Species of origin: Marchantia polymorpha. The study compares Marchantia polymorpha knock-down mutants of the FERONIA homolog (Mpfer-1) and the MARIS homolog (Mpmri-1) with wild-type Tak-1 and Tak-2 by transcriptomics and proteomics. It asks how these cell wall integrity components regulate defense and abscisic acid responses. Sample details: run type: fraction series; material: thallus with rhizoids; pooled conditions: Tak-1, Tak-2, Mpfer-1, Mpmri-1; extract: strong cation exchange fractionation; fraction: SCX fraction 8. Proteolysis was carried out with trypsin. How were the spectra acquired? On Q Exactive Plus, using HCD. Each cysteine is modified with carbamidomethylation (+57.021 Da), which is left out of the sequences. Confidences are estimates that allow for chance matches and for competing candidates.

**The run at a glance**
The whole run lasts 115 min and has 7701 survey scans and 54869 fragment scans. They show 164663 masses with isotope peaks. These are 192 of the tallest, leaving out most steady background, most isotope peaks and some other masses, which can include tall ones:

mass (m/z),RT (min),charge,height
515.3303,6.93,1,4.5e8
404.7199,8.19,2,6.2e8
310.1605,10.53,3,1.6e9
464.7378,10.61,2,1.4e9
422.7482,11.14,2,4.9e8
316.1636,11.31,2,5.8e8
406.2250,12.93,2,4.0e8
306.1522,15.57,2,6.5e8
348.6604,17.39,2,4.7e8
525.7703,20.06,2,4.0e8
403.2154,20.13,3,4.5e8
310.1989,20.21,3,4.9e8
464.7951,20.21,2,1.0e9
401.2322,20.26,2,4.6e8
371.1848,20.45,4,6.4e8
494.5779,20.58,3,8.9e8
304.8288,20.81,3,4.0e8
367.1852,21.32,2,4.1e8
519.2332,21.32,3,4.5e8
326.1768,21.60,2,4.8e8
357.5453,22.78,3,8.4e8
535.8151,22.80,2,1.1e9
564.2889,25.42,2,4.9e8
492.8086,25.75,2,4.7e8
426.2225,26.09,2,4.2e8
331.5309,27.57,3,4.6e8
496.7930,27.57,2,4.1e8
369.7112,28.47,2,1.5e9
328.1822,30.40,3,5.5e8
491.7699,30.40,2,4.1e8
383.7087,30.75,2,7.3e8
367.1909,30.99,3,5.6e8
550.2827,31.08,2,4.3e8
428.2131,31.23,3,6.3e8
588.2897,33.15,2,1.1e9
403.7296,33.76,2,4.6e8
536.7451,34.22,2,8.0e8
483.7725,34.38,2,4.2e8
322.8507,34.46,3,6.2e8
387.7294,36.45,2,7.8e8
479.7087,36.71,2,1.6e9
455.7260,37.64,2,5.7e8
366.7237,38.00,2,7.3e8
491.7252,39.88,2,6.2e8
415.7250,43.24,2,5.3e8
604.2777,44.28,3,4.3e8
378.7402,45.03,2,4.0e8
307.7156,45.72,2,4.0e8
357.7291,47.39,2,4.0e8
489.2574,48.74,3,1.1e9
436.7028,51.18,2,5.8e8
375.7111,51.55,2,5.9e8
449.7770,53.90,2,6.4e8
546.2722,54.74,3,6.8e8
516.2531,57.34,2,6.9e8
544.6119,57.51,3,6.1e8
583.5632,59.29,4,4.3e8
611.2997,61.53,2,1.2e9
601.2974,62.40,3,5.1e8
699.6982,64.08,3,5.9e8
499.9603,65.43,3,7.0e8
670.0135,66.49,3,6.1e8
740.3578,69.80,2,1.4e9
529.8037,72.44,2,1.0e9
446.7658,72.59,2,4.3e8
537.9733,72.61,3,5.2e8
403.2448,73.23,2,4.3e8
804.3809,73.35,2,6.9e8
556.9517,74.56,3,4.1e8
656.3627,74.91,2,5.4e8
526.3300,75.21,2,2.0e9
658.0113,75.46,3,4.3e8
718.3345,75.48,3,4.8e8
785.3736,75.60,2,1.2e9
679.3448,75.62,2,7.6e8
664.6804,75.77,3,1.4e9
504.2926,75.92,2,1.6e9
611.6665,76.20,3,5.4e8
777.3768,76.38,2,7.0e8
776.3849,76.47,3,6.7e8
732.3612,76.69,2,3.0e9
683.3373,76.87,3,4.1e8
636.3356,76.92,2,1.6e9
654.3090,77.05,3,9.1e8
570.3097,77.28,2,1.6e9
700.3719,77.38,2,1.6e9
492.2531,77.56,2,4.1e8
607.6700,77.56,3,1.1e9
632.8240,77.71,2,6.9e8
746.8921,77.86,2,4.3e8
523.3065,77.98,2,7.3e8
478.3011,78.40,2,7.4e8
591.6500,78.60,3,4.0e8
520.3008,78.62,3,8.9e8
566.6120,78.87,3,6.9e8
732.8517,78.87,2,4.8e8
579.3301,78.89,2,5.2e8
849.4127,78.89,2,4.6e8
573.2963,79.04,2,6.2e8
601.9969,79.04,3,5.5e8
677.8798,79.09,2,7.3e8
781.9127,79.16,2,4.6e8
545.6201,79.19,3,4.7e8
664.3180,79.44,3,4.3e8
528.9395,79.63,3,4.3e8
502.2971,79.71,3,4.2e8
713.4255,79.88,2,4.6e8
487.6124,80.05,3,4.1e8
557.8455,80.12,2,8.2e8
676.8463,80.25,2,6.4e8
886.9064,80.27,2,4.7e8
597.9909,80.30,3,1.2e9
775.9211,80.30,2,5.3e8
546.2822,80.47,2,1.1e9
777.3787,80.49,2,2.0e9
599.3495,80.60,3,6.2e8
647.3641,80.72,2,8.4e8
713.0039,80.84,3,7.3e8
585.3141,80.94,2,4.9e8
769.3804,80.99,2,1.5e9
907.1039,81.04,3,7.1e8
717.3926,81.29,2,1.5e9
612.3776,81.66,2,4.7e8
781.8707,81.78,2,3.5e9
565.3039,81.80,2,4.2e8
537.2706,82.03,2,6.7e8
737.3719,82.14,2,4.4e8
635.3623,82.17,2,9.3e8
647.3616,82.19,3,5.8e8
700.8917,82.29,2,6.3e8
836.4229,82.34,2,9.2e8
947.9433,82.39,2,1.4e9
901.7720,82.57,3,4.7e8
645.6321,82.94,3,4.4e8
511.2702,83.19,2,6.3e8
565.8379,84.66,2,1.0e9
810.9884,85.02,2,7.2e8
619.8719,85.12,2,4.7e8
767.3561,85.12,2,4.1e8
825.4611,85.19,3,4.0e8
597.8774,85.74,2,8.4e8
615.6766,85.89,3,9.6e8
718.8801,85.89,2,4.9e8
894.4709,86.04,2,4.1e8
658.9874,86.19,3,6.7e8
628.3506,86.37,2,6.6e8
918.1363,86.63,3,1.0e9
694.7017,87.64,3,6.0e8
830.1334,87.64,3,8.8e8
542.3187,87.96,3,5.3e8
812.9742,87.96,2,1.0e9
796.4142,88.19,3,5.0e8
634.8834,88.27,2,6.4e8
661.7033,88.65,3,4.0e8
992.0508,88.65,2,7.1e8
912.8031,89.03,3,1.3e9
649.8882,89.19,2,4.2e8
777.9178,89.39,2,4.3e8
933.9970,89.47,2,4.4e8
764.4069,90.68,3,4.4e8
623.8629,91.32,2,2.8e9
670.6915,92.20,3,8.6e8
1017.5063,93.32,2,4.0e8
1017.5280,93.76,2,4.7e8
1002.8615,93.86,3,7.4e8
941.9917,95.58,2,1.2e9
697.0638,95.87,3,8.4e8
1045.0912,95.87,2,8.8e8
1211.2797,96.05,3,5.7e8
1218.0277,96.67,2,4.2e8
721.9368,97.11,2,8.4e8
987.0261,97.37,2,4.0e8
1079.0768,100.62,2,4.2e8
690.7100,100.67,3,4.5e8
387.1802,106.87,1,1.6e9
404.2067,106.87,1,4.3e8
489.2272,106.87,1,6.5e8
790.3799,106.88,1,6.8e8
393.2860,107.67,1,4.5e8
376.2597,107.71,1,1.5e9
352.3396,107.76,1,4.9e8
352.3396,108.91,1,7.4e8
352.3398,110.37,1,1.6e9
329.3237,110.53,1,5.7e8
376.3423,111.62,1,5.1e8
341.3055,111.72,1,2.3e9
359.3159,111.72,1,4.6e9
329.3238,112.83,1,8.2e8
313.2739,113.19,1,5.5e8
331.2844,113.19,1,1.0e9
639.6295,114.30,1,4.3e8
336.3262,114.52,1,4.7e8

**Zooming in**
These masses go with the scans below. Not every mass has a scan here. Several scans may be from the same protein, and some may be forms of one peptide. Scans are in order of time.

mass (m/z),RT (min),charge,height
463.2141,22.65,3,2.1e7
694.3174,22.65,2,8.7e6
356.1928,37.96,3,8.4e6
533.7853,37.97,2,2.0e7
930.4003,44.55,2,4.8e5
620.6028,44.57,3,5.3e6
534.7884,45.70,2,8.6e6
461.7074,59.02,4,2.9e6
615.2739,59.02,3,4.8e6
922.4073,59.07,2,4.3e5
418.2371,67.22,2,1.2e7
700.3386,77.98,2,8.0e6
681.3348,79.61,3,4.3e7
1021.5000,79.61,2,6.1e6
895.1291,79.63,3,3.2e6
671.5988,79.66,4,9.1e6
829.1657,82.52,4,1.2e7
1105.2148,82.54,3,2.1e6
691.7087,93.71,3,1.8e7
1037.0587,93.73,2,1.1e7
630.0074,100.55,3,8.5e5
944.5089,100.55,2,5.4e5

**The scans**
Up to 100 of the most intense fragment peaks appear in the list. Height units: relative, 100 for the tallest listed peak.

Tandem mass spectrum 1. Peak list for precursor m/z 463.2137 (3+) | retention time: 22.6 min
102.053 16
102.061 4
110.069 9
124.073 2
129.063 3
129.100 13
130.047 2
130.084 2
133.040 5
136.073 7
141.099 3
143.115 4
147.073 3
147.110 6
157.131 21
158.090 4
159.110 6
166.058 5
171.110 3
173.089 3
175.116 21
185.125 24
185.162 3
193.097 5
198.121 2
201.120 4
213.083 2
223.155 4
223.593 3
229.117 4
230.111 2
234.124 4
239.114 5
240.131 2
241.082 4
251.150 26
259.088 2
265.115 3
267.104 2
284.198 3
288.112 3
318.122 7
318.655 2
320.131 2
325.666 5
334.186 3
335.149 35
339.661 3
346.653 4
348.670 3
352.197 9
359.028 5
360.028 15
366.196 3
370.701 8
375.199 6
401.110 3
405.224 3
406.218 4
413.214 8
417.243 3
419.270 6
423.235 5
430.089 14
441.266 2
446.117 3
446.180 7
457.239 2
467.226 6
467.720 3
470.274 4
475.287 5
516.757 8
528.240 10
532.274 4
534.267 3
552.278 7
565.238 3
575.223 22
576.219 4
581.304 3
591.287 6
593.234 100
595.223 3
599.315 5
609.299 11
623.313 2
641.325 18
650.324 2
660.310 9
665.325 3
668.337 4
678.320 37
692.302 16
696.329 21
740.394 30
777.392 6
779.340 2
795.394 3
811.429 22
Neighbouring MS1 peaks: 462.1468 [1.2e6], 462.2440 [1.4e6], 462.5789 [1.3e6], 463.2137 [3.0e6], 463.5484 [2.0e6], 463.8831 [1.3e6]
Proposed peptide: LHTAEGSVEECR (almost certain, 99%)
Protein: Dienelactone hydrolase domain-containing protein (AXG93_59s1190, A0A176W2I1)
Peak identities:
- y1, 175.116
- y2, 335.149
- y4, 593.234
- y5, 692.302
- y5++, 346.653
- y6, 779.340
- b2, 251.150
- b3, 352.197
- b4, 423.235
- b5, 552.278
- b6, 609.299
- b7, 696.329
- b7++, 348.670
- b8, 795.394
- y1-NH3, 158.090
- y2-NH3, 318.122
- y3-H2O, 446.180
- y3-H2O++, 223.593
- y4-H2O, 575.223
- y4-H2O++, 288.112
- b3-H2O, 334.186
- b4-H2O, 405.224
- b5-H2O, 534.267
- b6-H2O, 591.287
- b7-H2O, 678.320
- b7-H2O++, 339.661
- b8-H2O, 777.392
- a2, 223.155
- a6, 581.304
- a7, 668.337
- internal-VE, 229.117
- internal-HT, 239.114
- H immonium, 110.069
Probable second peptide in the scan: IAVIDHEK, 2+, precursor 462.76. Ions: b3 284.198, y3 413.214, y4 528.240, y5 641.325, y6 740.394, y7 811.429

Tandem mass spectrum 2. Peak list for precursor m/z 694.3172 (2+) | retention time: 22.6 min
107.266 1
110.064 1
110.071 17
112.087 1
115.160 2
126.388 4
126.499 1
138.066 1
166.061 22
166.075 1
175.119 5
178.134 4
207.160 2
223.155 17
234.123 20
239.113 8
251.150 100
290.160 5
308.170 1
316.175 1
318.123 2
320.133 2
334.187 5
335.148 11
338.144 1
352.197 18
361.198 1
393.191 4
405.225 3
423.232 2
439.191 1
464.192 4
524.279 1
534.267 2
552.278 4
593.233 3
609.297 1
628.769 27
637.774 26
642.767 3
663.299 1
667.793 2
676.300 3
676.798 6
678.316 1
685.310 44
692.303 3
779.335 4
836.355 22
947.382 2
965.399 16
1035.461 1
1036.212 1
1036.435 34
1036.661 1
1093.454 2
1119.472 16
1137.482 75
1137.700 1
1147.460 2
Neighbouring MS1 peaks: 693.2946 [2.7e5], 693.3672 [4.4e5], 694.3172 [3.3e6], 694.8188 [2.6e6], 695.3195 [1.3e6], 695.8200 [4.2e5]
The same neutral mass as scan 1, at another charge and at about the same time. Recurring here: that scan's b4, b5, b6, y1, y2, y4, y5 and y6.
Proposed peptide: LHTAEGSVEECR (almost certain, 99%)
Protein: Dienelactone hydrolase domain-containing protein (AXG93_59s1190, A0A176W2I1)
Peak identities:
- y1, 175.119
- y2, 335.148
- y3, 464.192
- y4, 593.233
- y5, 692.303
- y6, 779.335
- y7, 836.355
- y8, 965.399
- y9, 1036.435
- y10, 1137.482
- y11++, 637.774
- b2, 251.150
- b3, 352.197
- b4, 423.232
- b5, 552.278
- b6, 609.297
- y2-NH3, 318.123
- y8-H2O, 947.382
- y10-H2O, 1119.472
- y11-H2O++, 628.769
- b3-H2O, 334.187
- b4-H2O, 405.225
- b5-H2O, 534.267
- b7-H2O, 678.316
- a2, 223.155
- a5, 524.279
- prec-H2O++, 685.310
- internal-HT, 239.113
- internal-HTAE, 439.191
- H immonium, 110.071
- R-NH3 immonium, 112.087

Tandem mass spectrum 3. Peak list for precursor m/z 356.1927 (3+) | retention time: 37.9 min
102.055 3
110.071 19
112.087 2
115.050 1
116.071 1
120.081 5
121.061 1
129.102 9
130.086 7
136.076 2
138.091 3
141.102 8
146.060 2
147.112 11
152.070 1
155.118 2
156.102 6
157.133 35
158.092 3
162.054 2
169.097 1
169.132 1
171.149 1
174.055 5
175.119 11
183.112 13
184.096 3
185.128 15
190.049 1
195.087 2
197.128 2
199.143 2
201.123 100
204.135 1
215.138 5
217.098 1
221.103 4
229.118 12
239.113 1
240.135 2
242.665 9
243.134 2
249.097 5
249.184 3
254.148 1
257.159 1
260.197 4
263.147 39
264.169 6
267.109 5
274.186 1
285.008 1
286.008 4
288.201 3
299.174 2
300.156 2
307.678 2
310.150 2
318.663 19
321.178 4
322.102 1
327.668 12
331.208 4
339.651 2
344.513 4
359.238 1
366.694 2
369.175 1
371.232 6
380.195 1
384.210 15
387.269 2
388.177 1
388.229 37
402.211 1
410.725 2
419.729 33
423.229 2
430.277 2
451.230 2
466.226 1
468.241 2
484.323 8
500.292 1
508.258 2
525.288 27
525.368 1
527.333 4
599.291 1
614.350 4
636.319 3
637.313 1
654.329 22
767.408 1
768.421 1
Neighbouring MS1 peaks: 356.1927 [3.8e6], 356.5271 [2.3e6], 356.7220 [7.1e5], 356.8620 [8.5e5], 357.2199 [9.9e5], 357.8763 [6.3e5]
Proposed peptide: DLALEHGGVR (almost certain, 99%)
Protein: TauD/TfdA-like domain-containing protein (Mp_5g22780, A0AAF6BL88)
Peak identities:
- y1, 175.119
- y2, 274.186
- y3, 331.208
- y4, 388.229
- y5, 525.288
- y5++, 263.147
- y6, 654.329
- y6++, 327.668
- y7, 767.408
- y7++, 384.210
- y8++, 419.729
- b2, 229.118
- b3, 300.156
- y1-NH3, 158.092
- y2-NH3, 257.159
- y5-NH3, 508.258
- y6-H2O, 636.319
- y6-H2O++, 318.663
- y8-H2O++, 410.725
- a2, 201.123
- internal-GG, 115.050
- internal-LA-CO, 157.133
- internal-LA, 185.128
- internal-HG, 195.087
- internal-LE-CO, 215.138
- internal-EH-CO, 239.113
- internal-LE, 243.134
- internal-EH-H2O, 249.097
- internal-EH, 267.109
- internal-ALEH, 451.230
- E immonium, 102.055
- H immonium, 110.071
- R-NH3 immonium, 112.087

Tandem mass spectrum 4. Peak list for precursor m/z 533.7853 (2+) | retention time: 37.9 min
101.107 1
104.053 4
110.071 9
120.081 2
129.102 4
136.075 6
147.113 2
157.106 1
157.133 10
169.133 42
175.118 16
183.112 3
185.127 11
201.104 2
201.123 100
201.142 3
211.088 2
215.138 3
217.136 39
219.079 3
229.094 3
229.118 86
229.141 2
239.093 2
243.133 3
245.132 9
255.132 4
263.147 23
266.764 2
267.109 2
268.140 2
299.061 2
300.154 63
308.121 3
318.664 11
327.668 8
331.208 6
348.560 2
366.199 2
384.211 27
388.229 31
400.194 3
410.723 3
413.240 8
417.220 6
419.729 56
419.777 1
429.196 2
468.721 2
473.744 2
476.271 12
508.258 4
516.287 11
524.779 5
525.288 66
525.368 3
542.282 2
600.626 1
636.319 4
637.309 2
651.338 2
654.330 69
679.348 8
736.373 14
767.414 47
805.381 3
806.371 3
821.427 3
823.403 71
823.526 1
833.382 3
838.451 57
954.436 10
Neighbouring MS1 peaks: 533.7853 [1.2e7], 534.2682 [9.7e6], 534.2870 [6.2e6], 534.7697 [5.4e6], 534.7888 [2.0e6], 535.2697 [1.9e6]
The same neutral mass as scan 3, at another charge and at about the same time. Shared peaks include scan 3's y4, y5, y5++, y6, y6++, y7, y7++ and y8++.
Proposed peptide: DLALEHGGVR (almost certain, 99%)
Protein: TauD/TfdA-like domain-containing protein (Mp_5g22780, A0AAF6BL88)
Peak identities:
- y1, 175.118
- y3, 331.208
- y4, 388.229
- y5, 525.288
- y5++, 263.147
- y6, 654.330
- y6++, 327.668
- y7, 767.414
- y7++, 384.211
- y8, 838.451
- y8++, 419.729
- y9++, 476.271
- b2, 229.118
- b3, 300.154
- b4, 413.240
- b5, 542.282
- y1-H2O, 157.106
- y5-NH3, 508.258
- y6-H2O, 636.319
- y6-NH3, 637.309
- y6-H2O++, 318.664
- y8-NH3, 821.427
- y8-H2O++, 410.723
- a2, 201.123
- prec-H2O++, 524.779
- internal-LA-CO, 157.133
- internal-LA, 185.127
- internal-LE-CO, 215.138
- internal-LE, 243.133
- internal-EH, 267.109
- H immonium, 110.071

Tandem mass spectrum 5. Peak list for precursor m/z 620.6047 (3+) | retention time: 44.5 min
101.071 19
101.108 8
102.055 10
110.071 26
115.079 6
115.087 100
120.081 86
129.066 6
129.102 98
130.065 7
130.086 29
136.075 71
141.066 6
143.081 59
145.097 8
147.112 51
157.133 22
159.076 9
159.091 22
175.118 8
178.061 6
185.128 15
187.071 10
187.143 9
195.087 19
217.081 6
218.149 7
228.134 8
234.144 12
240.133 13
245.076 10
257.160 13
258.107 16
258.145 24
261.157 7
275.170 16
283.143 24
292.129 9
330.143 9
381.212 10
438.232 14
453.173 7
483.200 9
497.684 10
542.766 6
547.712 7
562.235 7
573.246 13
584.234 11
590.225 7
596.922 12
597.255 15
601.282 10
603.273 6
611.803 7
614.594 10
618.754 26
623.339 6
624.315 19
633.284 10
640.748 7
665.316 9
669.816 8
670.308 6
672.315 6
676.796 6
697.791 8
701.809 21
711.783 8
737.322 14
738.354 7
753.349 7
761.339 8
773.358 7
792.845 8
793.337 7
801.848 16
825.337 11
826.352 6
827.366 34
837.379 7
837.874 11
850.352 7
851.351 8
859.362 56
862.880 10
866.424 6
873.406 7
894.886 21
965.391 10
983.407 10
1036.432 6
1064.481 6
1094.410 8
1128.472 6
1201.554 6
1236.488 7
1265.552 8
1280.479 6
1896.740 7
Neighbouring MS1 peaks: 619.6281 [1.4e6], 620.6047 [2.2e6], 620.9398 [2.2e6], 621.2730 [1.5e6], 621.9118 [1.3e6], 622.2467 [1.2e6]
Proposed peptide: AADEAHHDM(ox)LEWYQK (almost certain, 99%)
Protein: Dienelactone hydrolase domain-containing protein (AXG93_59s1190, A0A176W2I1)
Peak identities:
- y1, 147.112
- y2, 275.170
- y3, 438.232
- y4, 624.315
- y5, 753.349
- y6, 866.424
- y9, 1265.552
- y9++, 633.284
- y10++, 701.809
- y11++, 737.322
- y12++, 801.848
- y13++, 859.362
- y13+++, 573.246
- y14++, 894.886
- y14+++, 596.922
- b2, 143.081
- b3, 258.107
- b9++, 497.684
- b11, 1236.488
- b11++, 618.754
- b12++, 711.783
- y1-H2O, 129.102
- y1-NH3, 130.086
- y2-H2O, 257.160
- y2-NH3, 258.145
- y9-CH4SO, 1201.554
- y9-CH4SO++, 601.282
- y10-CH4SO++, 669.816
- y12-H2O++, 792.845
- y12-NH3++, 793.337
- y13-CH4SO++, 827.366
- y13-H2O++, 850.352
- y14-CH4SO++, 862.880
- a2, 115.087
- prec-H2O+++, 614.594
- internal-AD-CO, 159.076
- internal-AD, 187.071
- internal-DE-CO, 217.081
- internal-DE, 245.076
- internal-YQ, 292.129
- internal-DEAH, 453.173
- Q immonium, 101.071
- K immonium, 101.108
- E immonium, 102.055
- H immonium, 110.071
- Y immonium, 136.075
- W immonium, 159.091
- y14+++ M+1, 597.255

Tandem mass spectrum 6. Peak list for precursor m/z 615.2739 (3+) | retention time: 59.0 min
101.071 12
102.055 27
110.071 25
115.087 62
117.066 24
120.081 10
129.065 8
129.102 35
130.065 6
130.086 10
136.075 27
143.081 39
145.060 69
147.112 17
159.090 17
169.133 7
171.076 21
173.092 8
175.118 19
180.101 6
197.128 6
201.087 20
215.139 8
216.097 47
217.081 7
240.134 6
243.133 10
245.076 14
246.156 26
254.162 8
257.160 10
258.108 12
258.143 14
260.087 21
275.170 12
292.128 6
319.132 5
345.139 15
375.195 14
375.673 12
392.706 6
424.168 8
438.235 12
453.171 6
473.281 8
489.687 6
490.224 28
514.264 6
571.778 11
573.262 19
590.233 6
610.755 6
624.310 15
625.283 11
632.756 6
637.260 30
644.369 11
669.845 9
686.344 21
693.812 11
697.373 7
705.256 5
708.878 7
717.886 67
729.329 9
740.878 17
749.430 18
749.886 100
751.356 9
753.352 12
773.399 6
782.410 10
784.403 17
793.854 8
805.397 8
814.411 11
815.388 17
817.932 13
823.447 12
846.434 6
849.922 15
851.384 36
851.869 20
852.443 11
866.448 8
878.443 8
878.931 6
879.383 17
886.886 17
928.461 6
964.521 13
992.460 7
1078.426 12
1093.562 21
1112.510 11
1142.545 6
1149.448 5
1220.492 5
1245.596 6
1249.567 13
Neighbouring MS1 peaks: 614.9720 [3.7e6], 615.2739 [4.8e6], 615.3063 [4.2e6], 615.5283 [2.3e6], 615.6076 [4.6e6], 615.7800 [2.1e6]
Against scan 5, this peptide measures about 15.99 Da lighter. The peaks in common include that scan's b2, b3, y1, y2, y3, y4 and y5. Moved by the same mass, divided by the ion's charge: scan 5's b9++ to 489.687, b11 to 1220.492, b11++ to 610.755, y9 to 1249.567, y9++ to 625.283.
Proposed peptide: AADEAHHDMLEWYQK (almost certain, 99%)
Protein: Dienelactone hydrolase domain-containing protein (AXG93_59s1190, A0A176W2I1)
Peak identities:
- y1, 147.112
- y2, 275.170
- y3, 438.235
- y4, 624.310
- y5, 753.352
- y6, 866.448
- y8, 1112.510
- y9, 1249.567
- y9++, 625.283
- y10++, 693.812
- y11++, 729.329
- y12++, 793.854
- y13++, 851.384
- y14++, 886.886
- b2, 143.081
- b3, 258.108
- b8++, 424.168
- b9++, 489.687
- b11, 1220.492
- b11++, 610.755
- y1-H2O, 129.102
- y1-NH3, 130.086
- y2-H2O, 257.160
- y2-NH3, 258.143
- a2, 115.087
- internal-DEAH, 453.171
- Q immonium, 101.071
- E immonium, 102.055
- H immonium, 110.071
- Y immonium, 136.075
- W immonium, 159.090
Probable second peptide in the scan: SGAEPRPGVLELM(ox)DEAR, 3+, precursor 614.97. Ions: b2 145.060, y1 175.118, b3 216.097, y2 246.156, b4 345.139, y3 375.195, y4 490.224, y5 637.260, y7 879.383, b10 964.521, b11 1093.562

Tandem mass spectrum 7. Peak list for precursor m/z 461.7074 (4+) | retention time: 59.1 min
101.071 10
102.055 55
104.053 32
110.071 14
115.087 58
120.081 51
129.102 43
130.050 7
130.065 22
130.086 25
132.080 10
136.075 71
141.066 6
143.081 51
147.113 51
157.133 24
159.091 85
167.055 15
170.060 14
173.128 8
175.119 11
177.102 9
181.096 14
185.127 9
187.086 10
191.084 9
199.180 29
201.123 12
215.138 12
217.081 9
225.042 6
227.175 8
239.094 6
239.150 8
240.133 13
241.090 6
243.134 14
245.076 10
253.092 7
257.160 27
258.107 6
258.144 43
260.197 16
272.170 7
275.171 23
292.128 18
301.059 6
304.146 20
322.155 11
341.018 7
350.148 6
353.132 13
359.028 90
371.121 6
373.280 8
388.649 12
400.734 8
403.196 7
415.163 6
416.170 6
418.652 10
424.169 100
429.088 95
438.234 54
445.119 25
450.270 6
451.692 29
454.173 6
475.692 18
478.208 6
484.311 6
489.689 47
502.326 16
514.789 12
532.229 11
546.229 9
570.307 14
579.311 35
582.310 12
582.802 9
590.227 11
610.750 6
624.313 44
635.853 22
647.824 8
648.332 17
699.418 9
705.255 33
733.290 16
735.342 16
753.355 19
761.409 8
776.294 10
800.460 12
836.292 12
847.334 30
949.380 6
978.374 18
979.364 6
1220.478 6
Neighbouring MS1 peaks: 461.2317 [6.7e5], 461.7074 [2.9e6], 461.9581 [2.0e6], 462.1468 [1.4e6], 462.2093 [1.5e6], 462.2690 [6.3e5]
Same neutral mass as scan 6, at another charge and at about the same time. The peaks in common include scan 6's b8++, b9++, b11++, y1, y2, y3, y4 and y5.
Proposed peptide: AADEAHHDMLEWYQK (almost certain, 99%)
Protein: Dienelactone hydrolase domain-containing protein (AXG93_59s1190, A0A176W2I1)
Peak identities:
- y1, 147.113
- y2, 275.171
- y3, 438.234
- y4, 624.313
- y5, 753.355
- b2, 143.081
- b3, 258.107
- b8, 847.334
- b8++, 424.169
- b9, 978.374
- b9++, 489.689
- b10++, 546.229
- b11++, 610.750
- y1-H2O, 129.102
- y1-NH3, 130.086
- y2-H2O, 257.160
- y2-NH3, 258.144
- y4-NH3++, 304.146
- y5-H2O, 735.342
- b8-H2O++, 415.163
- a2, 115.087
- internal-LE-CO, 215.138
- internal-DE-CO, 217.081
- internal-LE, 243.134
- internal-DE, 245.076
- internal-HD, 253.092
- internal-YQ, 292.128
- internal-WY-CO, 322.155
- internal-WY, 350.148
- internal-WYQ, 478.208
- Q immonium, 101.071
- E immonium, 102.055
- M immonium, 104.053
- H immonium, 110.071
- Y immonium, 136.075
- W immonium, 159.091

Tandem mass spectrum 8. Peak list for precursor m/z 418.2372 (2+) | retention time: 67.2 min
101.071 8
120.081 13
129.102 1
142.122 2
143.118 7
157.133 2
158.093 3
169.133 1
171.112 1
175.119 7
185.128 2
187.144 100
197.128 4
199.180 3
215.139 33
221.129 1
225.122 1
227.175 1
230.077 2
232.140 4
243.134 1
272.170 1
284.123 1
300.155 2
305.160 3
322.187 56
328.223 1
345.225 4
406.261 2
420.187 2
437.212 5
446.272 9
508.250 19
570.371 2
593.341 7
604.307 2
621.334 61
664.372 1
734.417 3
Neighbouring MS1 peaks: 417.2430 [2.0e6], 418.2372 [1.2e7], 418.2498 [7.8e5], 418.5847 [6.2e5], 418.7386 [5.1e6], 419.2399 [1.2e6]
Proposed peptide: TLLADFR (almost certain, 99%)
Protein: TauD/TfdA-like domain-containing protein (Mp_5g22780, A0AAF6BL88)
Peak identities:
- y1, 175.119
- y2, 322.187
- y3, 437.212
- y4, 508.250
- y5, 621.334
- y6, 734.417
- b2, 215.139
- b3, 328.223
- y1-NH3, 158.093
- y2-NH3, 305.160
- y3-NH3, 420.187
- y5-NH3, 604.307
- b2-H2O, 197.128
- a2, 187.144
- internal-LA-CO, 157.133
- internal-LA, 185.128
- internal-LL-CO, 199.180
- internal-LL, 227.175
- internal-LAD, 300.155
- F immonium, 120.081

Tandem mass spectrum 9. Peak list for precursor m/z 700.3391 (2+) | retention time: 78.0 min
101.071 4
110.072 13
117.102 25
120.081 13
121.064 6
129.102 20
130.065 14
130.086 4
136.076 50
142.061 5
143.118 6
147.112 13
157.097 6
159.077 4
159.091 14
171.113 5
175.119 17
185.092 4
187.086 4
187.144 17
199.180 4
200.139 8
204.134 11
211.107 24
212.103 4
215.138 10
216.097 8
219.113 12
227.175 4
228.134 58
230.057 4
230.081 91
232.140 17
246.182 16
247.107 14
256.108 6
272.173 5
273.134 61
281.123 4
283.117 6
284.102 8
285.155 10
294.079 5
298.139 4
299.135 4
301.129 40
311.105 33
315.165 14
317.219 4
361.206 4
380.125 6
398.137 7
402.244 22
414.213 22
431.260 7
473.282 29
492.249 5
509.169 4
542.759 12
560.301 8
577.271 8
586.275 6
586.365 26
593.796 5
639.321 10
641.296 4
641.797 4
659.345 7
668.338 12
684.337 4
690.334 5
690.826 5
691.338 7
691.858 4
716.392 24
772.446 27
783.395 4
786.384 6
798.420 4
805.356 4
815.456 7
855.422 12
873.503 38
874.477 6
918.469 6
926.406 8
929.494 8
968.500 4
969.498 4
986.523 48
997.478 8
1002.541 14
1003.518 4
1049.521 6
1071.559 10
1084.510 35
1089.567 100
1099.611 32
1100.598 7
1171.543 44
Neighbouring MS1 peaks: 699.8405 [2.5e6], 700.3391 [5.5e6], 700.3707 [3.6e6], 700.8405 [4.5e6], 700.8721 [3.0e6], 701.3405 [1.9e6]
Proposed peptide: YM(ox)SETWLAGIGR (almost certain, 99%)
Protein: TauD/TfdA-like domain-containing protein (Mp_5g22780, A0AAF6BL88)
Peak identities:
- y1, 175.119
- y2, 232.140
- y4, 402.244
- y5, 473.282
- y6, 586.365
- y7, 772.446
- y9, 1002.541
- y10, 1089.567
- b2, 311.105
- b3, 398.137
- y10-H2O, 1071.559
- b2-CH4SO, 247.107
- b3-H2O, 380.125
- b4-H2O, 509.169
- prec-CH4SO++, 668.338
- prec-H2O++, 691.338
- internal-GIG, 228.134
- Y immonium, 136.076
- W immonium, 159.091
Probable second peptide in the scan: NWIGNVGVENIGK, 2+, precursor 700.37. Ions: y1 147.112, y2 204.134, b2 301.129, y3 317.219, b3 414.213, y4 431.260, y5 560.301, y7 716.392, y8 815.456, y10 986.523, y11 1099.611

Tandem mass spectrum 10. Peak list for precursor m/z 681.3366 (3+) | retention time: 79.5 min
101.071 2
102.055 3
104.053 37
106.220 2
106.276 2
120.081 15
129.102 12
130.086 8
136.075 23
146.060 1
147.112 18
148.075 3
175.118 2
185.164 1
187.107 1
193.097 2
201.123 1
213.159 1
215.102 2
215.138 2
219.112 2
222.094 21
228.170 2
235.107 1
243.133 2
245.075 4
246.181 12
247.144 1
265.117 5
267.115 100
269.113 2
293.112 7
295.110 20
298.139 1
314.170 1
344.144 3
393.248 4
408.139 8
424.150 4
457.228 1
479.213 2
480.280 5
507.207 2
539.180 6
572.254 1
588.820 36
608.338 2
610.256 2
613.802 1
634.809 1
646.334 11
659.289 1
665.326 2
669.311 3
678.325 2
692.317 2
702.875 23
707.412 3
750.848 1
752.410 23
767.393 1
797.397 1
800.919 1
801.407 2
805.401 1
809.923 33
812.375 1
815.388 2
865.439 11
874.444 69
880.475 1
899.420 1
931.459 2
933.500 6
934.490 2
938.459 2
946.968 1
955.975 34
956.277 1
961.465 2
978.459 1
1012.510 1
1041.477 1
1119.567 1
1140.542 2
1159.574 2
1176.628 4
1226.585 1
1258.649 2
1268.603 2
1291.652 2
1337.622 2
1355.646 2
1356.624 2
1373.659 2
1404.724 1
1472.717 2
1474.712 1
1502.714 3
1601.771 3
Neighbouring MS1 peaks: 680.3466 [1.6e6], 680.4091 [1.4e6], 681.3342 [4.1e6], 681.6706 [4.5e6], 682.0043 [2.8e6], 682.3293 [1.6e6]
Proposed peptide: MYEDVLDSRPEVQSFVK (almost certain, 99%)
Protein: Dienelactone hydrolase domain-containing protein (AXG93_59s1190, A0A176W2I1)
Peak identities:
- y1, 147.112
- y2, 246.181
- y3, 393.248
- y4, 480.280
- y5, 608.338
- y6, 707.412
- y8, 933.500
- y10, 1176.628
- y10++, 588.820
- y11, 1291.652
- y11++, 646.334
- y12++, 702.875
- y13++, 752.410
- y14++, 809.923
- y15++, 874.444
- y16++, 955.975
- b2, 295.110
- b3, 424.150
- b4, 539.180
- y1-H2O, 129.102
- y1-NH3, 130.086
- y2-H2O, 228.170
- y14-H2O++, 800.919
- y14-NH3++, 801.407
- y15-H2O++, 865.439
- y16-H2O++, 946.968
- b11-H2O++, 659.289
- a2, 267.115
- internal-VL-CO, 185.164
- internal-DV-CO, 187.107
- internal-VL, 213.159
- internal-DV, 215.102
- internal-SF, 235.107
- internal-ED, 245.075
- internal-FV, 247.144
- internal-YE-CO, 265.117
- internal-YE, 293.112
- internal-EDV, 344.144
- internal-YED, 408.139
- internal-EDVL, 457.228
- internal-YEDV, 507.207
- Q immonium, 101.071
- E immonium, 102.055
- M immonium, 104.053
- F immonium, 120.081
- Y immonium, 136.075

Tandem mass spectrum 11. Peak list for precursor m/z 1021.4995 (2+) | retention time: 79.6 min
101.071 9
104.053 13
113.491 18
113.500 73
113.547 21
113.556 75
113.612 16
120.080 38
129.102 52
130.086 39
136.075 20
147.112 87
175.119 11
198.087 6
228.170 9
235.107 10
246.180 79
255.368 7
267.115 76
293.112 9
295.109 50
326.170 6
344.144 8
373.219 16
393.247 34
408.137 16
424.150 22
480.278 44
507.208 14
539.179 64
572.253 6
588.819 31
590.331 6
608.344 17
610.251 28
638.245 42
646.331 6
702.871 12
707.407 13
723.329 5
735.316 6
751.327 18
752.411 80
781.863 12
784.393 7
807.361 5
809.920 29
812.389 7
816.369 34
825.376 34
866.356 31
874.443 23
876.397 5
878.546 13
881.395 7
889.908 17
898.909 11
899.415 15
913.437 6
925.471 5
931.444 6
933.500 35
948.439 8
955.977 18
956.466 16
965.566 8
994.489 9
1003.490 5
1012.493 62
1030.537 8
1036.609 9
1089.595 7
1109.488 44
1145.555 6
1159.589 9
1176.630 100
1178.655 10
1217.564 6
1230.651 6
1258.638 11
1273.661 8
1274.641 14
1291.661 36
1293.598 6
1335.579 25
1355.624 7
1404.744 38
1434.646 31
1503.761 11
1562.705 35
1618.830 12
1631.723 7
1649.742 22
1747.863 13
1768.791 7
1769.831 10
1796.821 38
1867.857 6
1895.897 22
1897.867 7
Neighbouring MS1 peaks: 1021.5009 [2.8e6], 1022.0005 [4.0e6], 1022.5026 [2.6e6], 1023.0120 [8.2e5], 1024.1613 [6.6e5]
The same neutral mass as scan 10, in a different charge state and at about the same time. The peaks in common include scan 10's y10++, y11, y11++, y12++, y13++, y14++, y15++ and y16++.
Proposed peptide: MYEDVLDSRPEVQSFVK (almost certain, 99%)
Protein: Dienelactone hydrolase domain-containing protein (AXG93_59s1190, A0A176W2I1)
Peak identities:
- y1, 147.112
- y2, 246.180
- y3, 393.247
- y4, 480.278
- y5, 608.344
- y6, 707.407
- y8, 933.500
- y9, 1089.595
- y10, 1176.630
- y10++, 588.819
- y11, 1291.661
- y11++, 646.331
- y12, 1404.744
- y12++, 702.871
- y13++, 752.411
- y14, 1618.830
- y14++, 809.920
- y15, 1747.863
- y15++, 874.443
- y16++, 955.977
- b2, 295.109
- b3, 424.150
- b4, 539.179
- b5, 638.245
- b6, 751.327
- b7, 866.356
- b9, 1109.488
- b11, 1335.579
- b12, 1434.646
- b13, 1562.705
- b13++, 781.863
- b14, 1649.742
- b14++, 825.376
- b15, 1796.821
- b15++, 898.909
- b16, 1895.897
- b16++, 948.439
- y1-H2O, 129.102
- y1-NH3, 130.086
- y2-H2O, 228.170
- y5-H2O, 590.331
- y11-H2O, 1273.661
- y11-NH3, 1274.641
- b14-H2O, 1631.723
- b14-H2O++, 816.369
- b15-H2O++, 889.908
- a2, 267.115
- a5, 610.251
- prec-H2O++, 1012.493
- internal-SF, 235.107
- internal-YE, 293.112
- internal-PEV, 326.170
- internal-EDV, 344.144
- internal-YED, 408.137
- internal-YEDV, 507.208
- Q immonium, 101.071
- M immonium, 104.053
- F immonium, 120.080
- Y immonium, 136.075
- b15++ M+1, 899.415

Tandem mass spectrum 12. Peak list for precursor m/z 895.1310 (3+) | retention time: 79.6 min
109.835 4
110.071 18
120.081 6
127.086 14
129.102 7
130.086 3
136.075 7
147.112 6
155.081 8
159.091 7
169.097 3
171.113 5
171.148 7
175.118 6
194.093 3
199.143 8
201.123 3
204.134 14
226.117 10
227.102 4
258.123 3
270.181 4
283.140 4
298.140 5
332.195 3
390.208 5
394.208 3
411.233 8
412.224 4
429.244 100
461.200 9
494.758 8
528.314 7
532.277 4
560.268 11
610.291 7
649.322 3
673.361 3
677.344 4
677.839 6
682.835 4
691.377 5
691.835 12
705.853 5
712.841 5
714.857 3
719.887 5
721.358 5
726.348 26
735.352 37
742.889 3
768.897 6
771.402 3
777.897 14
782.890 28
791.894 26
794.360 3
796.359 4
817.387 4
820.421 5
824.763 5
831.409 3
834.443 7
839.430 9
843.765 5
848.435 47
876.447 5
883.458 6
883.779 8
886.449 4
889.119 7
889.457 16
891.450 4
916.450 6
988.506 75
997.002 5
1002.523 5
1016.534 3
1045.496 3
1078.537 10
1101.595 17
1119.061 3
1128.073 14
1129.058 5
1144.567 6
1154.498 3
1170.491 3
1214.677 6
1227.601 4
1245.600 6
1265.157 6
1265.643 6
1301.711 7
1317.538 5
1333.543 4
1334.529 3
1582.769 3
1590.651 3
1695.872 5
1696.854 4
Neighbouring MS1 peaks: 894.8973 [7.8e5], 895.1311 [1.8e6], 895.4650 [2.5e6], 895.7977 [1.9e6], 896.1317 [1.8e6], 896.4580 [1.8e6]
Proposed peptide: GPGPEELHVEVTHSILPAEYVPQGK (almost certain, 99%)
Protein: Dienelactone hydrolase domain-containing protein (AXG93_59s1190, A0A176W2I1)
Peak identities:
- y1, 147.112
- y2, 204.134
- y3, 332.195
- y4, 429.244
- y5, 528.314
- y6, 691.377
- y7, 820.421
- y8, 891.450
- y9, 988.506
- y9++, 494.758
- y10, 1101.595
- y11, 1214.677
- y12, 1301.711
- y13++, 719.887
- y18++, 1002.523
- y22+++, 824.763
- y23++, 1265.157
- y23+++, 843.765
- b2, 155.081
- b8, 817.387
- b9, 916.450
- b10, 1045.496
- b11, 1144.567
- b12, 1245.600
- b13++, 691.835
- b14++, 735.352
- b15, 1582.769
- b15++, 791.894
- b16, 1695.872
- b16++, 848.435
- b19++, 997.002
- b20++, 1078.537
- b21++, 1128.073
- y1-H2O, 129.102
- y1-NH3, 130.086
- y4-H2O, 411.233
- y4-NH3, 412.224
- b3-H2O, 194.093
- b12-H2O, 1227.601
- b13-H2O++, 682.835
- b14-H2O++, 726.348
- b15-H2O++, 782.890
- b16-H2O++, 839.430
- b21-H2O++, 1119.061
- a2, 127.086
- prec-H2O+++, 889.119
- prec-NH3+++, 889.457
- internal-PA, 169.097
- internal-VT, 201.123
- internal-PQ, 226.117
- internal-PE, 227.102
- internal-PQG, 283.140
- internal-PAE, 298.140
- internal-PAEY, 461.200
- internal-PAEYV, 560.268
- H immonium, 110.071
- Y immonium, 136.075

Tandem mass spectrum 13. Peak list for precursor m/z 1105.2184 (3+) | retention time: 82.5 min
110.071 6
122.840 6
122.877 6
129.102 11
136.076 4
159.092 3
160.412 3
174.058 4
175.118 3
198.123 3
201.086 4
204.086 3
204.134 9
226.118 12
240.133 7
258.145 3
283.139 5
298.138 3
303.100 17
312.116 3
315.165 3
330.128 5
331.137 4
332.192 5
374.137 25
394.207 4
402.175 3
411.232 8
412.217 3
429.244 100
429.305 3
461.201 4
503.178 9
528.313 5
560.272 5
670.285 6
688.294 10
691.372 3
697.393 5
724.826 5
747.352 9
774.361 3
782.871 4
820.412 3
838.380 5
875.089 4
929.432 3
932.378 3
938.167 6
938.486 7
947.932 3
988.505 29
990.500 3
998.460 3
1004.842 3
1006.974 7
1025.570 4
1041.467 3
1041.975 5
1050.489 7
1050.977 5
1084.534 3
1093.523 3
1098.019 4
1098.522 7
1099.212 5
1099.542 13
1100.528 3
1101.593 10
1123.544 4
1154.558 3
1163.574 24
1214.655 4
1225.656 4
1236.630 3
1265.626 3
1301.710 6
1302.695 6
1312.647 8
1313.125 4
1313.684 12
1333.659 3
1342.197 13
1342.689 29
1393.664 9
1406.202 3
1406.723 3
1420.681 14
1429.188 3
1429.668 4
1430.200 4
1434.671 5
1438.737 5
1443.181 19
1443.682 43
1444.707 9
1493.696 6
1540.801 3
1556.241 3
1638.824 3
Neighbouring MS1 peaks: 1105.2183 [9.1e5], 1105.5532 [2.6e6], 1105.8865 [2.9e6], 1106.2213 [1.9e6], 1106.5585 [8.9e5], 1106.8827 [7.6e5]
Relative to scan 12, the neutral mass is about 630.26 Da heavier. Recurring here: that scan's y4, y5, y6, y7, y9, y10, y11 and y12. Moved by the same mass, divided by the ion's charge: scan 12's b13++ to 1006.974 (b18++ here), b14++ to 1050.489 (b19++ here), b16++ to 1163.574 (b21++ here), b20++ to 1393.664 (b25++ here), b21++ to 1443.181 (b26++ here).
Proposed peptide: (ac)-MEAEKGPGPEELHVEVTHSILPAEYVPQGK (almost certain, 99%)
Protein: Dienelactone hydrolase domain-containing protein (AXG93_59s1190, A0A176W2I1)
Peak identities:
- y2, 204.134
- y3, 332.192
- y4, 429.244
- y5, 528.313
- y6, 691.372
- y7, 820.412
- y9, 988.505
- y10, 1101.593
- y11, 1214.655
- y12, 1301.710
- y22++, 1236.630
- y24++, 1313.684
- y25++, 1342.197
- b1, 174.058
- b2, 303.100
- b3, 374.137
- b4, 503.178
- b6, 688.294
- b15++, 838.380
- b18++, 1006.974
- b19++, 1050.489
- b21++, 1163.574
- b25++, 1393.664
- b26++, 1443.181
- y1-H2O, 129.102
- y3-NH3, 315.165
- y4-H2O, 411.232
- y4-NH3, 412.217
- y25-NH3++, 1333.659
- b6-H2O, 670.285
- b17-H2O++, 929.432
- b18-NH3++, 998.460
- b19-H2O++, 1041.467
- b19-NH3++, 1041.975
- b20-H2O++, 1098.019
- b20-NH3++, 1098.522
- b21-H2O++, 1154.558
- b26-NH3++, 1434.671
- prec-H2O+++, 1099.212
- prec-NH3+++, 1099.542
- internal-PQ-CO, 198.123
- internal-EA, 201.086
- internal-PQ, 226.118
- internal-EK-H2O, 240.133
- internal-EK, 258.145
- internal-PQG, 283.139
- internal-PAE, 298.138
- internal-EAE-H2O, 312.116
- internal-EAE, 330.128
- internal-PAEY, 461.201
- internal-PAEYV, 560.272
- H immonium, 110.071
- Y immonium, 136.076
- y25++ M+1, 1342.689
- b26++ M+1, 1443.682

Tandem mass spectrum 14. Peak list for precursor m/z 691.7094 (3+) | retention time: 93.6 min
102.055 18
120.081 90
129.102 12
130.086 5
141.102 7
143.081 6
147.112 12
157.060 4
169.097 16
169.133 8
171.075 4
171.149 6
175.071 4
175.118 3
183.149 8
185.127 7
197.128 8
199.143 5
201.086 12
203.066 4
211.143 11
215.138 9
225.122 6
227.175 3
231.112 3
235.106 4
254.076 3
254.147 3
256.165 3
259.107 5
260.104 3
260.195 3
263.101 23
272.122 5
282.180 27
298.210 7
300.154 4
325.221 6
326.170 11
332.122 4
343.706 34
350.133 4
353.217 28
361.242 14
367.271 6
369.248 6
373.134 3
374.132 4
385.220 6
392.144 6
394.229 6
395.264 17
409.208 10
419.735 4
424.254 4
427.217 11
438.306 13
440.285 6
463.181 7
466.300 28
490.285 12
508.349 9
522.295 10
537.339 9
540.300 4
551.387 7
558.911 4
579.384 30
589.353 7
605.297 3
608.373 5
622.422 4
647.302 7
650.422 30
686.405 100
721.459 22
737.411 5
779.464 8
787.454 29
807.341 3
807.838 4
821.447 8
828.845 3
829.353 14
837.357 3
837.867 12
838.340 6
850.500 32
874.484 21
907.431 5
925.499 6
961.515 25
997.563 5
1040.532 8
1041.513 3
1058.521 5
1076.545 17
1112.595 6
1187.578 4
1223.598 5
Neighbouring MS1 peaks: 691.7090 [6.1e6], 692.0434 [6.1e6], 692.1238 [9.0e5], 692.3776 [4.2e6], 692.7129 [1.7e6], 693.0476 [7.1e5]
Proposed peptide: APLAILAAEFDSSTPVETIK (almost certain, 99%)
Protein: Dienelactone hydrolase domain-containing protein (AXG93_59s1190, A0A176W2I1)
Peak identities:
- y1, 147.112
- y2, 260.195
- y3, 361.242
- y4, 490.285
- y5, 589.353
- y6, 686.405
- y6++, 343.706
- y7, 787.454
- y7++, 394.229
- y8, 874.484
- y9, 961.515
- y10, 1076.545
- b2, 169.097
- b3, 282.180
- b4, 353.217
- b5, 466.300
- b6, 579.384
- b7, 650.422
- b8, 721.459
- b9, 850.500
- b10, 997.563
- b11, 1112.595
- y1-H2O, 129.102
- y1-NH3, 130.086
- y7-H2O++, 385.220
- a2, 141.102
- a4, 325.221
- a5, 438.306
- a6, 551.387
- a7, 622.422
- internal-AA, 143.081
- internal-SS-H2O, 157.060
- internal-PV-CO, 169.133
- internal-SS, 175.071
- internal-PL-CO, 183.149
- internal-LA, 185.127
- internal-PV, 197.128
- internal-AE, 201.086
- internal-DS, 203.066
- internal-PL, 211.143
- internal-TI, 215.138
- internal-IL, 227.175
- internal-FD-CO, 235.106
- internal-LAA, 256.165
- internal-FD, 263.101
- internal-AAE, 272.122
- internal-LAI, 298.210
- internal-PVE, 326.170
- internal-FDS-H2O, 332.122
- internal-FDS, 350.133
- internal-AILA, 369.248
- internal-EFD-H2O, 374.132
- internal-EFD, 392.144
- internal-PLAI, 395.264
- internal-TPVE, 427.217
- internal-AEFD, 463.181
- internal-PLAIL, 508.349
- internal-PVETI, 540.300
- E immonium, 102.055
- F immonium, 120.081

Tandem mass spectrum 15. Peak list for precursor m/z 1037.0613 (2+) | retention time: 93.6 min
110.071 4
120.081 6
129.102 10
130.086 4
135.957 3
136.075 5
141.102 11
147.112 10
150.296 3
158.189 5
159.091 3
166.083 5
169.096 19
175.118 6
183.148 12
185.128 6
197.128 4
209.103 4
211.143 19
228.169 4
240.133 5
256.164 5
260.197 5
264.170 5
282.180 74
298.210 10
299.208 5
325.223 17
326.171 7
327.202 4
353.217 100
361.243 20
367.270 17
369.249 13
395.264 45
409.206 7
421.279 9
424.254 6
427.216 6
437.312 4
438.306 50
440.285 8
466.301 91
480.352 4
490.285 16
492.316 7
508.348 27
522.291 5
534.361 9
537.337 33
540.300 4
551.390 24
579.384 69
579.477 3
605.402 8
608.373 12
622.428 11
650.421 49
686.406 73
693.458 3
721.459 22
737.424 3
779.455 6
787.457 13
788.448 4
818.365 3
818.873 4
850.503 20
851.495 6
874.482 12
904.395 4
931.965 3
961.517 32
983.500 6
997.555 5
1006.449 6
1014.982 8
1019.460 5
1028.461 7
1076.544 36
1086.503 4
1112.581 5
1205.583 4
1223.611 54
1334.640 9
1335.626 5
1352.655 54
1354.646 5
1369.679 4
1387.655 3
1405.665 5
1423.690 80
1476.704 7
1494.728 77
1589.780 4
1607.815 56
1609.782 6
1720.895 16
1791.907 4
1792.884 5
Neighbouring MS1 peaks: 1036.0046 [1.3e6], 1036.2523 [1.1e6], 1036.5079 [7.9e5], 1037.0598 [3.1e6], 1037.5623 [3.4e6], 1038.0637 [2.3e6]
The same neutral mass as scan 14, in a different charge state and at about the same time. Shared peaks include that scan's y2, y3, y4, y6, y7, y8, y9 and y10.
Proposed peptide: APLAILAAEFDSSTPVETIK (almost certain, 99%)
Protein: Dienelactone hydrolase domain-containing protein (AXG93_59s1190, A0A176W2I1)
Peak identities:
- y1, 147.112
- y2, 260.197
- y3, 361.243
- y4, 490.285
- y6, 686.406
- y7, 787.457
- y8, 874.482
- y9, 961.517
- y10, 1076.544
- y11, 1223.611
- y12, 1352.655
- y13, 1423.690
- y14, 1494.728
- y15, 1607.815
- y16, 1720.895
- b2, 169.096
- b3, 282.180
- b4, 353.217
- b5, 466.301
- b6, 579.384
- b7, 650.421
- b8, 721.459
- b9, 850.503
- y1-H2O, 129.102
- y1-NH3, 130.086
- y12-H2O, 1334.640
- y12-NH3, 1335.626
- y14-H2O, 1476.704
- b3-H2O, 264.170
- a2, 141.102
- a4, 325.223
- a5, 438.306
- a6, 551.390
- a7, 622.428
- internal-PL-CO, 183.148
- internal-LA, 185.128
- internal-PV, 197.128
- internal-PL, 211.143
- internal-LAA, 256.164
- internal-LAI, 298.210
- internal-PVE, 326.171
- internal-AILA, 369.249
- internal-PLAI, 395.264
- internal-TPVE, 427.216
- internal-PLAIL, 508.348
- internal-PVETI, 540.300
- F immonium, 120.081

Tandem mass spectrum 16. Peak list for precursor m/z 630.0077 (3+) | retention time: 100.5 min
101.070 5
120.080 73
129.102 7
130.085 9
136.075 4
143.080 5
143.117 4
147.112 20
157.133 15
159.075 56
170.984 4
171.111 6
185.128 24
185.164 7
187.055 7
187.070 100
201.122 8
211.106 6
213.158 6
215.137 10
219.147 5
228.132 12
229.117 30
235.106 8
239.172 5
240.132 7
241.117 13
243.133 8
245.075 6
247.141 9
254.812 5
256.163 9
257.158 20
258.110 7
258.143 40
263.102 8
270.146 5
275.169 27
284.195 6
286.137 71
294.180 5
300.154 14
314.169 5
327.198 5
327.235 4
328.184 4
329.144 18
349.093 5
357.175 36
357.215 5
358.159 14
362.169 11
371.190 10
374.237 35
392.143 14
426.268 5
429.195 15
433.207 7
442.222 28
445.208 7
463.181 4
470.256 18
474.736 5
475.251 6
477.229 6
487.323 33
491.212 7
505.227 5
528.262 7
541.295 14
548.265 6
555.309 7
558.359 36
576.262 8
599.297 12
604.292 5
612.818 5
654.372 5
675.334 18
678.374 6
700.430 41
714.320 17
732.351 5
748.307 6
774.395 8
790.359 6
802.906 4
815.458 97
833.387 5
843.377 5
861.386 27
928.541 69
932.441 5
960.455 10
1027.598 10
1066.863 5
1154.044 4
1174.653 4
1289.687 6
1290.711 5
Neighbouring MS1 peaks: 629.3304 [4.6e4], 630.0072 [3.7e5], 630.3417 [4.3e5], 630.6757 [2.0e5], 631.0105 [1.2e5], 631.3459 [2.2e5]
Proposed peptide: DAVALEDFVIDAAALVQK (almost certain, 99%)
Protein: TauD/TfdA-like domain-containing protein (Mp_5g22780, A0AAF6BL88)
Peak identities:
- y1, 147.112
- y2, 275.169
- y3, 374.237
- y4, 487.323
- y5, 558.359
- y7, 700.430
- y8, 815.458
- y9, 928.541
- y10, 1027.598
- y11, 1174.653
- y12, 1289.687
- b2, 187.070
- b3, 286.137
- b4, 357.175
- b5, 470.256
- b6, 599.297
- b7, 714.320
- b8, 861.386
- b9, 960.455
- y1-H2O, 129.102
- y1-NH3, 130.085
- y2-H2O, 257.158
- y3-NH3, 357.215
- b8-H2O, 843.377
- a2, 159.075
- a3, 258.143
- internal-AA, 143.080
- internal-AV-CO, 143.117
- internal-AL-CO, 157.133
- internal-AV, 171.111
- internal-AL, 185.128
- internal-VI-CO, 185.164
- internal-ID-CO, 201.122
- internal-VI, 213.158
- internal-LE-CO, 215.137
- internal-FV-CO, 219.147
- internal-VQ, 228.132
- internal-ID, 229.117
- internal-DF-CO, 235.106
- internal-LE, 243.133
- internal-ED, 245.075
- internal-FV, 247.141
- internal-AAL, 256.163
- internal-DF, 263.102
- internal-VAL, 284.195
- internal-IDA, 300.154
- internal-ALE, 314.169
- internal-AAAL, 327.198
- internal-VID, 328.184
- internal-DAAA, 329.144
- internal-LED, 358.159
- internal-DFV, 362.169
- internal-IDAA, 371.190
- internal-EDF, 392.143
- internal-ALED, 429.195
- internal-DFVI, 475.251
- internal-EDFV, 491.212
- internal-LEDF, 505.227
- Q immonium, 101.070
- F immonium, 120.080

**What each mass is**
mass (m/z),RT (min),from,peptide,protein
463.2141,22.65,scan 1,LHTAEGSVEECR,Dienelactone hydrolase domain-containing protein (A0A176W2I1)
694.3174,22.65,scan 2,LHTAEGSVEECR,Dienelactone hydrolase domain-containing protein (A0A176W2I1)
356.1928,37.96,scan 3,DLALEHGGVR,TauD/TfdA-like domain-containing protein (A0AAF6BL88)
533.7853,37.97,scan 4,DLALEHGGVR,TauD/TfdA-like domain-containing protein (A0AAF6BL88)
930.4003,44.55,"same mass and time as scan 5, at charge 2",AADEAHHDM(ox)LEWYQK,Dienelactone hydrolase domain-containing protein (A0A176W2I1)
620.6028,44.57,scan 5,AADEAHHDM(ox)LEWYQK,Dienelactone hydrolase domain-containing protein (A0A176W2I1)
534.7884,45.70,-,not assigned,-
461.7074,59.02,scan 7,AADEAHHDMLEWYQK,Dienelactone hydrolase domain-containing protein (A0A176W2I1)
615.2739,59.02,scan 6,AADEAHHDMLEWYQK,Dienelactone hydrolase domain-containing protein (A0A176W2I1)
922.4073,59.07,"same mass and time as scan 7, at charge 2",AADEAHHDMLEWYQK,Dienelactone hydrolase domain-containing protein (A0A176W2I1)
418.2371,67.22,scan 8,TLLADFR,TauD/TfdA-like domain-containing protein (A0AAF6BL88)
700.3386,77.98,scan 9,YM(ox)SETWLAGIGR,TauD/TfdA-like domain-containing protein (A0AAF6BL88)
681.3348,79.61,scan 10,MYEDVLDSRPEVQSFVK,Dienelactone hydrolase domain-containing protein (A0A176W2I1)
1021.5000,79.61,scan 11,MYEDVLDSRPEVQSFVK,Dienelactone hydrolase domain-containing protein (A0A176W2I1)
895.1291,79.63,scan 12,GPGPEELHVEVTHSILPAEYVPQGK,Dienelactone hydrolase domain-containing protein (A0A176W2I1)
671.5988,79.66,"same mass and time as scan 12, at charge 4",GPGPEELHVEVTHSILPAEYVPQGK,Dienelactone hydrolase domain-containing protein (A0A176W2I1)
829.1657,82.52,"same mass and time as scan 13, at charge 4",(ac)-MEAEKGPGPEELHVEVTHSILPAEYVPQGK,Dienelactone hydrolase domain-containing protein (A0A176W2I1)
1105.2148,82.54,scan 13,(ac)-MEAEKGPGPEELHVEVTHSILPAEYVPQGK,Dienelactone hydrolase domain-containing protein (A0A176W2I1)
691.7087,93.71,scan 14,APLAILAAEFDSSTPVETIK,Dienelactone hydrolase domain-containing protein (A0A176W2I1)
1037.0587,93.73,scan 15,APLAILAAEFDSSTPVETIK,Dienelactone hydrolase domain-containing protein (A0A176W2I1)
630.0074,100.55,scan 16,DAVALEDFVIDAAALVQK,TauD/TfdA-like domain-containing protein (A0AAF6BL88)
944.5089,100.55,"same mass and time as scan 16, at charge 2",DAVALEDFVIDAAALVQK,TauD/TfdA-like domain-containing protein (A0AAF6BL88)

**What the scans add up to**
- Scans 1, 2, 5, 6, 7, 10, 11, 12, 13, 14 and 15: 6 peptides of Dienelactone hydrolase domain-containing protein (AXG93_59s1190, A0A176W2I1). These scans cover residues 1-30, 111-122, 178-214 and 236-250 of its 268 residues.
- Scans 3, 4, 8, 9 and 16: 4 peptides of TauD/TfdA-like domain-containing protein (Mp_5g22780, A0AAF6BL88). These scans cover residues 143-160, 209-220, 300-306 and 387-396 of its 461 residues.